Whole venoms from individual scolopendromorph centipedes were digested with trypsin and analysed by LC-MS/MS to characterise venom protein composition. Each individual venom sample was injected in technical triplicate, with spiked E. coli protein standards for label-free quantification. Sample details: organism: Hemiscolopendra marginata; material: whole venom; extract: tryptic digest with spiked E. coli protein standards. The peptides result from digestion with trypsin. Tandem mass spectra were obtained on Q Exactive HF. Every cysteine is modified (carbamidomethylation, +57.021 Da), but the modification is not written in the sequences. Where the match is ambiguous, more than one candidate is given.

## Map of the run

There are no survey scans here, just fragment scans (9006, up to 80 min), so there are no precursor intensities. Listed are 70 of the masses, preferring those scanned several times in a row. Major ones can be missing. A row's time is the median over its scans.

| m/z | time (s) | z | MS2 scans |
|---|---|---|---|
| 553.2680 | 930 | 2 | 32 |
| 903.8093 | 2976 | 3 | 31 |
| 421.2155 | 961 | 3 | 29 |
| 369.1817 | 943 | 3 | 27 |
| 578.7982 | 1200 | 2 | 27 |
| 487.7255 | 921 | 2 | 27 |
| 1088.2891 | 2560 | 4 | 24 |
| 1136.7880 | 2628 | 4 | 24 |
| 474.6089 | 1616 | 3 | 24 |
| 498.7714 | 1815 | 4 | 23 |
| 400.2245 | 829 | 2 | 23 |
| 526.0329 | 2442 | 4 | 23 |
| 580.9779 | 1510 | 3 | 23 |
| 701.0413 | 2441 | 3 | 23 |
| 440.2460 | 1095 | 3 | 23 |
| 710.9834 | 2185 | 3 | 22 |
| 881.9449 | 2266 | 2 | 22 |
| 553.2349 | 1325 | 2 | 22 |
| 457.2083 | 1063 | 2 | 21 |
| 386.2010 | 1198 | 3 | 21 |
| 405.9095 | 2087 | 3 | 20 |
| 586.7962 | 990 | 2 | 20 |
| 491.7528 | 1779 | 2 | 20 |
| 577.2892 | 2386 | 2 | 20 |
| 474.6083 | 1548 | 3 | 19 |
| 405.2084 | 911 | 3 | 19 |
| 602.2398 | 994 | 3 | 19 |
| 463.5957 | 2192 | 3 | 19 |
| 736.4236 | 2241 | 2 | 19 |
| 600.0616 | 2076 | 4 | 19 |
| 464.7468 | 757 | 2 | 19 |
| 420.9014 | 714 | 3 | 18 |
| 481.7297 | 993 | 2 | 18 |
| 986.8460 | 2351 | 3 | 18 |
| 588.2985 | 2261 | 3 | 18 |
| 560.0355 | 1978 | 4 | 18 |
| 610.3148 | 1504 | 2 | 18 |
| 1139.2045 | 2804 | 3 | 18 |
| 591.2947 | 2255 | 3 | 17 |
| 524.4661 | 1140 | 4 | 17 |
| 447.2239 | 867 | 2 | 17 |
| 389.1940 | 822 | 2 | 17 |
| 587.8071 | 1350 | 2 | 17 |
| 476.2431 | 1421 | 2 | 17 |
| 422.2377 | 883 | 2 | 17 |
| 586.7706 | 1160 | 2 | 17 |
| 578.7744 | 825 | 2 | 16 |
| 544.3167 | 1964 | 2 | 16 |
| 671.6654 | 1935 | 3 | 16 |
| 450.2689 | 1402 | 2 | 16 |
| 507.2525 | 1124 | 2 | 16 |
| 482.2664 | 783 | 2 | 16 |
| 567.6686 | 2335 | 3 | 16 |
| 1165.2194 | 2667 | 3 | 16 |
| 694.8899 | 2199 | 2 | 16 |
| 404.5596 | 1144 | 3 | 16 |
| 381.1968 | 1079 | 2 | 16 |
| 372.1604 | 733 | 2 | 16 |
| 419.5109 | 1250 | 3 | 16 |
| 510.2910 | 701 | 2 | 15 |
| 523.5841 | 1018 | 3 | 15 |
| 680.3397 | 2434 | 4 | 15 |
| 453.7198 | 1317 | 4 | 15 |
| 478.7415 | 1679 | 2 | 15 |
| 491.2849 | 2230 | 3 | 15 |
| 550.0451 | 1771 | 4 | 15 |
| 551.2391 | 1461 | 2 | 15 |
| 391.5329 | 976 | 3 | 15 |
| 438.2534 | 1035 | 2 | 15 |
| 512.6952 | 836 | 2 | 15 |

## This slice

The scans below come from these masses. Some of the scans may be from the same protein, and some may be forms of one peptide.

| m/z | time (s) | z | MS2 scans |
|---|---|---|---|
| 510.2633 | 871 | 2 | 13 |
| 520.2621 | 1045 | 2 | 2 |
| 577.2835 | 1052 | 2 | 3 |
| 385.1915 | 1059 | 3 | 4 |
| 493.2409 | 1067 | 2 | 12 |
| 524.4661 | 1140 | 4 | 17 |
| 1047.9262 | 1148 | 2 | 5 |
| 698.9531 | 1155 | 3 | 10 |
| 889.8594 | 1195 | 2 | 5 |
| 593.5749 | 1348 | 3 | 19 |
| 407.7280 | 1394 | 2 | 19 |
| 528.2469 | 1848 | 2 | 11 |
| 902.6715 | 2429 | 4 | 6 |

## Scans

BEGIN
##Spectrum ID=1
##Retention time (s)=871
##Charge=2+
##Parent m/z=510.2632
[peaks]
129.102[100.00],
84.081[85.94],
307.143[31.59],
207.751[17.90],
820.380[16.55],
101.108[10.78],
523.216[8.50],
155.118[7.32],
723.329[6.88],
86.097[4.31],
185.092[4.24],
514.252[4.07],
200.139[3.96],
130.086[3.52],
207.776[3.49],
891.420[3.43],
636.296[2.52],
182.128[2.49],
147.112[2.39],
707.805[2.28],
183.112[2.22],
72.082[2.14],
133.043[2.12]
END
Interpreted peaks: 147.112: y1 +K | 307.143: y2 +C | 523.216: y4 +TD | 636.296: y5 +I | 723.329: y6 +S | 820.380: y7 +P | 891.420: y8 +A | 200.139: b2 +KA | 129.102: y1-H2O | 130.086: y1-NH3 | 182.128: b2-H2O | 183.112: b2-NH3 | 101.108: a1 | 84.081: K-NH3 immonium | 86.097: L/I immonium | 133.043: C(cam) immonium
Suggested sequence: KAPSITDCK, probability 99%
Source protein: Venom protein (A0A646QE77, Hemiscolopendra marginata)

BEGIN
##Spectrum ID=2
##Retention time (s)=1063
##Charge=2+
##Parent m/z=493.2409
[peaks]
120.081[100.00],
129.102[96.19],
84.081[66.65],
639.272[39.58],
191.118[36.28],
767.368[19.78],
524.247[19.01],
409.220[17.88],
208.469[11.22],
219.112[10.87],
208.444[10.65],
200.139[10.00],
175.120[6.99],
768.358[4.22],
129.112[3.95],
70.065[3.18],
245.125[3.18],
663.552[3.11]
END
Interpreted peaks: 175.120: y1 +R | 409.220: y3 +FS | 524.247: y4 +D | 639.272: y5 +D | 767.368: y6 +K | 219.112: b2 +FA | 245.125: y2-NH3 | 191.118: a2 | 200.139: internal-AK | 84.081: K-NH3 immonium | 120.081: F immonium | 129.112: R immonium
Suggested sequence: FAKDDFSR, probability 99%
Source protein: SLPTX4 (A0A646QE39, Hemiscolopendra marginata)

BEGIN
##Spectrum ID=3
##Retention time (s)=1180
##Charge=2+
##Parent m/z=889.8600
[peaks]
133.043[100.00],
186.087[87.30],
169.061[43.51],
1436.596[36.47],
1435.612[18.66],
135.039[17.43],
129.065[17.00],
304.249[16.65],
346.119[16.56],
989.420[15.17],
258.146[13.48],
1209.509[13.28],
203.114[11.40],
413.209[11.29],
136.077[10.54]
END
Interpreted peaks: 413.209: y3 +HEK | 186.087: b2 +GQ | 346.119: b3 +C | 258.146: y2-H2O | 169.061: b2-NH3 | 133.043: C(cam) immonium | 136.077: Y immonium
Suggested sequence: GQCPEGYVCDEAHEK, probability 60%
Source protein: SLPTX4 (A0A646QE39, Hemiscolopendra marginata), if the peptide is right

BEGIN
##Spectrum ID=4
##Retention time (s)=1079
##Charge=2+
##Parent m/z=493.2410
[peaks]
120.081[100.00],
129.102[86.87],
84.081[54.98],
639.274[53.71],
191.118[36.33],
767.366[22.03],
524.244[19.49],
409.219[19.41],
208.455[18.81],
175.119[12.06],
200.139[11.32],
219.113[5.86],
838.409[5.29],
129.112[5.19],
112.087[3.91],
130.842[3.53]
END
The same precursor as scan 2 and at about the same time. Shared peaks include scan 2's b2, y1, y3, y4, y5 and y6.
Interpreted peaks: 175.119: y1 +R | 409.219: y3 +FS | 524.244: y4 +D | 639.274: y5 +D | 767.366: y6 +K | 838.409: y7 +A | 219.113: b2 +FA | 191.118: a2 | 200.139: internal-AK | 84.081: K-NH3 immonium | 112.087: R-NH3 immonium | 120.081: F immonium | 129.112: R immonium
Suggested sequence: FAKDDFSR, probability 99%
Source protein: SLPTX4 (A0A646QE39, Hemiscolopendra marginata)

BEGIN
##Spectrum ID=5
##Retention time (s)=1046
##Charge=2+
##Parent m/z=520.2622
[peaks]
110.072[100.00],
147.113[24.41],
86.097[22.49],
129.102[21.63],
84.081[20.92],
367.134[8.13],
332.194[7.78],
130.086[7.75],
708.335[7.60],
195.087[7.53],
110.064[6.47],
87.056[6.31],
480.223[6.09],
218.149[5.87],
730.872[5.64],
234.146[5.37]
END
Interpreted peaks: 147.113: y1 +K | 218.149: y2 +A | 332.194: y3 +N | 195.087: b2 +HG | 367.134: b4 +GD | 480.223: b5 +I | 708.335: b7 +LD | 129.102: y1-H2O | 130.086: y1-NH3 | 84.081: K-NH3 immonium | 86.097: L/I immonium | 87.056: N immonium | 110.072: H immonium
Suggested sequence: HGGDILDNAK, probability 99%
Source protein: Venom protein (A0A646QD24, Hemiscolopendra marginata)

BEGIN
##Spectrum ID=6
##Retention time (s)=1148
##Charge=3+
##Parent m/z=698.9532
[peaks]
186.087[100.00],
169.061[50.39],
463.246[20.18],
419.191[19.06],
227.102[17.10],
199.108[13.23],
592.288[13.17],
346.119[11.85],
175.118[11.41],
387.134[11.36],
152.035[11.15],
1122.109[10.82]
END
Interpreted peaks: 175.118: y1 +R | 463.246: y3 +KC | 592.288: y4 +E | 186.087: b2 +GQ | 346.119: b3 +C | 169.061: b2-NH3 | 199.108: internal-PE-CO | 227.102: internal-PE | 387.134: internal-CPE
Suggested sequence: GQCPEGYVCDEAHEKCR, probability 90%
Source protein: SLPTX4 (A0A646QE39, Hemiscolopendra marginata)

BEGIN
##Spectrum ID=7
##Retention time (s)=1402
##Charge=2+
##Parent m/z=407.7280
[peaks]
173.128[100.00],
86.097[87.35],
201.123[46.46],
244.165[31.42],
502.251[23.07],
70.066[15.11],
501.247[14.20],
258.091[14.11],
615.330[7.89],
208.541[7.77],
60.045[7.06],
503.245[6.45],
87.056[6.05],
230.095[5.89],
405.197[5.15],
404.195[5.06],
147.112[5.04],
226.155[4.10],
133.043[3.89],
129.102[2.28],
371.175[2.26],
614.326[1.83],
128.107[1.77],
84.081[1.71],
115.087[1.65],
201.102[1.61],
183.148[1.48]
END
Interpreted peaks: 147.112: y1 +K | 244.165: y2 +P | 404.195: y3 +C | 501.247: y4 +P | 614.326: y5 +L | 201.123: b2 +SL | 129.102: y1-H2O | 226.155: y2-H2O | 60.045: a1 | 173.128: a2 | 230.095: internal-PC-CO | 258.091: internal-PC | 371.175: internal-LPC | 70.066: P immonium | 84.081: K-NH3 immonium | 86.097: L/I immonium | 133.043: C(cam) immonium
Suggested sequence: SLLPCPK, probability 99%
Source protein: SLPTX4 (A0A646QE39, Hemiscolopendra marginata)

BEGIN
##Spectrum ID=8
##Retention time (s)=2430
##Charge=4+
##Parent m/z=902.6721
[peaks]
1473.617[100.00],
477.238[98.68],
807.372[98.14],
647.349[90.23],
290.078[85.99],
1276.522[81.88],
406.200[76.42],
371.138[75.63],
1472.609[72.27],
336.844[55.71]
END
Interpreted peaks: 406.200: y4 | 477.238: y5 +A | 647.349: y7 +GL | 807.372: y8 +C | 1472.609: y13 | 371.138: b3-NH3 | 1276.522: b11-NH3 | 290.078: internal-CE | 1473.617: y13 iso1
Suggested sequence: QVCEYDVGRGEPVIYEIKNDICYCGLASSGR, probability 60%
Source protein: Venom protein (A0A646QE77, Hemiscolopendra marginata), if the peptide is right

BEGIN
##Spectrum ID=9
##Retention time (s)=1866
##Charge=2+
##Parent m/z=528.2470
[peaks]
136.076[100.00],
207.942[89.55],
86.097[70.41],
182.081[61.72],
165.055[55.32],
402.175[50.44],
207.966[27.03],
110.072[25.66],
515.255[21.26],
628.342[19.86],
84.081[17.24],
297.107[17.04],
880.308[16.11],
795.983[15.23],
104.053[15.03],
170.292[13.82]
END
Interpreted peaks: 182.081: y1 +Y | 297.107: y2 +D | 402.175: b3 +YTH | 515.255: b4 +I | 628.342: b5 +I | 86.097: L/I immonium | 104.053: M immonium | 110.072: H immonium | 136.076: Y immonium
Suggested sequence: YTHIIMDY, probability 99%
Source protein: Venom protein (A0A646QE77, Hemiscolopendra marginata)

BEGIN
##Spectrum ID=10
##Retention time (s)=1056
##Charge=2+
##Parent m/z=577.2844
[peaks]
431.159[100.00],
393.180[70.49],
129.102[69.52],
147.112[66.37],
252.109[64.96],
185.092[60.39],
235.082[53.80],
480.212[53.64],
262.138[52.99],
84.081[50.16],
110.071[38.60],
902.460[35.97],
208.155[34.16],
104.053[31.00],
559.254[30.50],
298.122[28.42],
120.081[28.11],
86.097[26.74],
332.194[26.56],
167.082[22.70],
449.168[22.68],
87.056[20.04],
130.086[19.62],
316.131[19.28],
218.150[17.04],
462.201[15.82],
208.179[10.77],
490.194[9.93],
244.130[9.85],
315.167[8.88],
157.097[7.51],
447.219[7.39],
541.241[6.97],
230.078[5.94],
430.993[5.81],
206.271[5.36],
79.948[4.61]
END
Relative to scan 5, the neutral mass is about 114.04 Da heavier. Recurring here: that scan's y1, y2 and y3.
Interpreted peaks: 147.112: y1 +K | 218.150: y2 +A | 332.194: y3 +N | 447.219: y4 +D | 902.460: y9 | 252.109: b2 +NH | 129.102: y1-H2O | 130.086: y1-NH3 | 315.167: y3-NH3 | 235.082: b2-NH3 | 87.056: a1 | 230.078: internal-GGD | 84.081: K-NH3 immonium | 86.097: L/I immonium | 110.071: H immonium
Suggested sequence: NHGGDILDNAK, probability 99%
Source protein: Venom protein (A0A646QD24, Hemiscolopendra marginata)

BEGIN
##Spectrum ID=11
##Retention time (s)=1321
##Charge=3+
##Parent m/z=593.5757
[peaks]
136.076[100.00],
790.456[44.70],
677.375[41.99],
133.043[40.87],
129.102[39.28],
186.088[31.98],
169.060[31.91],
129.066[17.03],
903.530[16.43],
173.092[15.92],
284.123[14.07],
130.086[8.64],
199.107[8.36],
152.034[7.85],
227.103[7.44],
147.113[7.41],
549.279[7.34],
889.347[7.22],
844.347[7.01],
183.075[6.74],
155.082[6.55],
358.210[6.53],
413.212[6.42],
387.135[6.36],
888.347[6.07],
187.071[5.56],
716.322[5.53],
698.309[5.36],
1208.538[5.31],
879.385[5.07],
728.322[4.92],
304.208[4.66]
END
Interpreted peaks: 147.113: y1 +K | 413.212: y3 +HE | 728.322: y6 +DEA | 888.347: y7 +C | 186.088: b2 +GQ | 129.102: y1-H2O | 130.086: y1-NH3 | 169.060: b2-NH3 | 284.123: internal-PEG | 387.135: internal-CPE | 133.043: C(cam) immonium | 136.076: Y immonium
Suggested sequence: GQCPEGYVCDEAHEK, probability 90%
Source protein: SLPTX4 (A0A646QE39, Hemiscolopendra marginata)

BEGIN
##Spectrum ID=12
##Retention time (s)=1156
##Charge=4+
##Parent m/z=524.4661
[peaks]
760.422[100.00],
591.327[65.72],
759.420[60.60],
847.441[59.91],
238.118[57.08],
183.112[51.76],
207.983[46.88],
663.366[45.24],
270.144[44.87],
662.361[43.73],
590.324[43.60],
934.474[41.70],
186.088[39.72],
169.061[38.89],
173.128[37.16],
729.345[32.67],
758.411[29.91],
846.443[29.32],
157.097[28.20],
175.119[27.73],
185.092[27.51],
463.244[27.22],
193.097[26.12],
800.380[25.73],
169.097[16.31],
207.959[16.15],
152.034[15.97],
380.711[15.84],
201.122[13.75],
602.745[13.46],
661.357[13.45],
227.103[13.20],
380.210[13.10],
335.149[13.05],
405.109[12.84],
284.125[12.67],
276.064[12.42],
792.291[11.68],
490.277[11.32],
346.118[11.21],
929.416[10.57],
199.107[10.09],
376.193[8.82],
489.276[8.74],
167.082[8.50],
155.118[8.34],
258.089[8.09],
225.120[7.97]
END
Same neutral mass as scan 6, at another charge and at about the same time. The peaks in common include that scan's b2, b3, y1 and y3.
Interpreted peaks: 175.119: y1 +R | 335.149: y2 +C | 463.244: y3 +K | 729.345: y5 +HE | 800.380: y6 +A | 929.416: y7 +E | 602.745: y9^2 +CD | 186.088: b2 +GQ | 346.118: b3 +C | 792.291: b7 | 169.061: b2-NH3
Suggested sequence: GQCPEGYVCDEAHEKCR, probability 99%
Source protein: SLPTX4 (A0A646QE39, Hemiscolopendra marginata)
Probable second peptide in the scan: LSSPATLNSR (2+, m/z 523.29): 201.122: b2 | 376.193: y3 | 489.276: y4 | 590.324: y5 | 661.357: y6 | 758.411: y7

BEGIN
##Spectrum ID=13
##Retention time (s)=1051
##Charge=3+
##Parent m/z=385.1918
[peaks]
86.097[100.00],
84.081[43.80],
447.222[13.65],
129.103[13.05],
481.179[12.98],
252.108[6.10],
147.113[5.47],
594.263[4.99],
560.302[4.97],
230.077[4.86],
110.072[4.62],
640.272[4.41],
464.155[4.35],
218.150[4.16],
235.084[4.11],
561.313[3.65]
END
Same neutral mass as scan 10, in a different charge state and at about the same time. The peaks in common include scan 10's b2, y1, y2 and y4.
Interpreted peaks: 147.113: y1 +K | 218.150: y2 +A | 447.222: y4 +DN | 560.302: y5 +L | 252.108: b2 +NH | 481.179: b5 +GGD | 594.263: b6 +I | 129.103: y1-H2O | 235.084: b2-NH3 | 464.155: b5-NH3 | 230.077: internal-DN | 84.081: K-NH3 immonium | 86.097: L/I immonium | 110.072: H immonium
Suggested sequence: NHGGDILDNAK, probability 99%
Source protein: Venom protein (A0A646QD24, Hemiscolopendra marginata)

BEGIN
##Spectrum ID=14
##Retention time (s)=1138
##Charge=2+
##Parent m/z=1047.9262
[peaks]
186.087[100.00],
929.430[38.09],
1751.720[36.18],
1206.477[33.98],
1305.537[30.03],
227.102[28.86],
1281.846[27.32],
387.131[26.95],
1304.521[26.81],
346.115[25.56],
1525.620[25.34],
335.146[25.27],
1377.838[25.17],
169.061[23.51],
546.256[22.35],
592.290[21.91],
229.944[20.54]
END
Same neutral mass as scan 6, at another charge and at about the same time. Shared peaks include that scan's b2, b3 and y4.
Interpreted peaks: 335.146: y2 +CR | 592.290: y4 +EK | 929.430: y7 +EAH | 186.087: b2 +GQ | 346.115: b3 +C | 169.061: b2-NH3 | 227.102: internal-PE | 387.131: internal-CPE | 546.256: internal-PEGYV
Suggested sequence: GQCPEGYVCDEAHEKCR, probability 90%
Source protein: SLPTX4 (A0A646QE39, Hemiscolopendra marginata)

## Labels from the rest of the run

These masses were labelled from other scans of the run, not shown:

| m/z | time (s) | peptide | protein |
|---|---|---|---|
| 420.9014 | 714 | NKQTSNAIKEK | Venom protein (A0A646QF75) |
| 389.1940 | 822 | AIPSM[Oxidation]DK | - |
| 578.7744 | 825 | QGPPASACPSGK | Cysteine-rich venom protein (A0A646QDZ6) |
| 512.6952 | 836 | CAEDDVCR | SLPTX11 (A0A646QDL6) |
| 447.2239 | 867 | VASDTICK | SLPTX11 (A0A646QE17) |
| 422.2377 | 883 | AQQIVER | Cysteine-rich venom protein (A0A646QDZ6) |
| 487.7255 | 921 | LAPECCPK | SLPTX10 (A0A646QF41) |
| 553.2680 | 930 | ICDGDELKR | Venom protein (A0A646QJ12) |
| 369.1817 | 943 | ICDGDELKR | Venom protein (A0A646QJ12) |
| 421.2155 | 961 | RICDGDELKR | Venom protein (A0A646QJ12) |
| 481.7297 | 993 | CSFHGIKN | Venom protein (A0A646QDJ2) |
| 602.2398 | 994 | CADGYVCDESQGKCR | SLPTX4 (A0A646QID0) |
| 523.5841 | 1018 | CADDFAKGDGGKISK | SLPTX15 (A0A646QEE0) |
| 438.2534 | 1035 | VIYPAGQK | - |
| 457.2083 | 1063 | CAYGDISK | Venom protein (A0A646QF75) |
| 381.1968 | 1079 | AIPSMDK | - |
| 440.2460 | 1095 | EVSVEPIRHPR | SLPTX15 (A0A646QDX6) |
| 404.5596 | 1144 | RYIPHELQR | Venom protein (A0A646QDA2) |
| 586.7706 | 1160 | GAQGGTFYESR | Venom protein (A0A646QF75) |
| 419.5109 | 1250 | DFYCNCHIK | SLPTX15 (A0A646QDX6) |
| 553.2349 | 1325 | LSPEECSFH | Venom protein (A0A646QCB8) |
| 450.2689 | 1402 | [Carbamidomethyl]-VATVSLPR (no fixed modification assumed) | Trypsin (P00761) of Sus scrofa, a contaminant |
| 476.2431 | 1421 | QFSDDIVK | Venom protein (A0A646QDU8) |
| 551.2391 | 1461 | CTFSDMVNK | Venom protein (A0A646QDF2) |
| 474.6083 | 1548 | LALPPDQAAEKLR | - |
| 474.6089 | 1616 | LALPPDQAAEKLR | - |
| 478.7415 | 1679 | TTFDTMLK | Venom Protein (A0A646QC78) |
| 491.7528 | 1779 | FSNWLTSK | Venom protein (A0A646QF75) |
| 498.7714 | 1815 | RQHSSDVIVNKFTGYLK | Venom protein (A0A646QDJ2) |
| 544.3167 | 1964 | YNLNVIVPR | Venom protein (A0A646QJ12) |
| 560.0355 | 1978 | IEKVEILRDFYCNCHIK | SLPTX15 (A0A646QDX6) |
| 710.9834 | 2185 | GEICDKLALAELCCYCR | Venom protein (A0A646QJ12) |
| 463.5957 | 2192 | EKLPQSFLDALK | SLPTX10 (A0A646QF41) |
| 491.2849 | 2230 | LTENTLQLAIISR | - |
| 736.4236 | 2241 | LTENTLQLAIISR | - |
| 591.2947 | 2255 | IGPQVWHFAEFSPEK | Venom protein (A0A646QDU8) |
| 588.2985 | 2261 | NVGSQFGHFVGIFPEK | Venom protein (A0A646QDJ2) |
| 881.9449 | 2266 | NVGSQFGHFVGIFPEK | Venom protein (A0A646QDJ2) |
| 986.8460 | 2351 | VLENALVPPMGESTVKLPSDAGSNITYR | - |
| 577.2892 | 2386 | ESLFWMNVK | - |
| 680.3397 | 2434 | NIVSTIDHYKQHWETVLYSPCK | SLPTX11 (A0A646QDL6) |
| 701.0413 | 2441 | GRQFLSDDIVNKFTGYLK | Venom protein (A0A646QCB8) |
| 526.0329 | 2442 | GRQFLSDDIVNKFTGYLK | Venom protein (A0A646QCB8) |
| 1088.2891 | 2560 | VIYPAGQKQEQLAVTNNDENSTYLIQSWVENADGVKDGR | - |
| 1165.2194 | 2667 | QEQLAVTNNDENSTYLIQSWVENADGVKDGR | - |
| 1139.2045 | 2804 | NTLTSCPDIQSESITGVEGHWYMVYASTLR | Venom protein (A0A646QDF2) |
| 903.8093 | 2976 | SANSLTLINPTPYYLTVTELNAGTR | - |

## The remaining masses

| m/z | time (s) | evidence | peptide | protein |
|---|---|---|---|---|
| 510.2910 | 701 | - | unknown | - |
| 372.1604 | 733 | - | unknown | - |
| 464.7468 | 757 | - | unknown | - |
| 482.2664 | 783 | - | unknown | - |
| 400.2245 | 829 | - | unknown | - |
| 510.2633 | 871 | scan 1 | KAPSITDCK | Venom protein (A0A646QE77) |
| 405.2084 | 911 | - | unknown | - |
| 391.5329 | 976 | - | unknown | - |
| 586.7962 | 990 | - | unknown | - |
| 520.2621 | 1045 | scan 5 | HGGDILDNAK | Venom protein (A0A646QD24) |
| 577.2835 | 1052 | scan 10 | NHGGDILDNAK | Venom protein (A0A646QD24) |
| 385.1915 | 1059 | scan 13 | NHGGDILDNAK | Venom protein (A0A646QD24) |
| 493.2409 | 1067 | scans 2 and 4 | FAKDDFSR | SLPTX4 (A0A646QE39) |
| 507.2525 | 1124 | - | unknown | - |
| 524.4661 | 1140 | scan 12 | GQCPEGYVCDEAHEKCR | SLPTX4 (A0A646QE39) |
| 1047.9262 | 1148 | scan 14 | GQCPEGYVCDEAHEKCR | SLPTX4 (A0A646QE39) |
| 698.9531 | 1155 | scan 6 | GQCPEGYVCDEAHEKCR | SLPTX4 (A0A646QE39) |
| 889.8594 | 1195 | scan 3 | GQCPEGYVCDEAHEK (uncertain) | SLPTX4 (A0A646QE39), if the peptide is right |
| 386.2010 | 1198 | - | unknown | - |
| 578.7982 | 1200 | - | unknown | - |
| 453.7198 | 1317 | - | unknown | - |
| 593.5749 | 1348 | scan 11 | GQCPEGYVCDEAHEK | SLPTX4 (A0A646QE39) |
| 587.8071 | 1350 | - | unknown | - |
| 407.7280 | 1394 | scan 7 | SLLPCPK | SLPTX4 (A0A646QE39) |
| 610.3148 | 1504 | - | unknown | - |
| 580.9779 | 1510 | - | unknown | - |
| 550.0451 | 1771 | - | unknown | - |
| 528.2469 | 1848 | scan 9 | YTHIIMDY | Venom protein (A0A646QE77) |
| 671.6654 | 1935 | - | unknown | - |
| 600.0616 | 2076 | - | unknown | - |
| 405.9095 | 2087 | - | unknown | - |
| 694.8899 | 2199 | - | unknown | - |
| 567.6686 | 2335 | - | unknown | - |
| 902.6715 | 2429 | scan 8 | QVCEYDVGRGEPVIYEIKNDICYCGLASSGR (uncertain) | Venom protein (A0A646QE77), if the peptide is right |
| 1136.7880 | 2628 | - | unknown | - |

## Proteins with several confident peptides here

- Scans 1 and 9: 2 peptides of Venom protein (A0A646QE77, Hemiscolopendra marginata). These scans cover residues 33-41 and 73-80 of its 80 residues. Scan 8 may belong here too.
- Scans 2, 4, 6, 7, 11, 12 and 14: 4 peptides of SLPTX4 (A0A646QE39, Hemiscolopendra marginata). These scans cover residues 27-34 and 38-61 of its 65 residues. Scan 3 may belong here too.
- Scans 5, 10 and 13: 2 peptides of Venom protein (A0A646QD24, Hemiscolopendra marginata). These scans cover residues 42-52 of its 79 residues.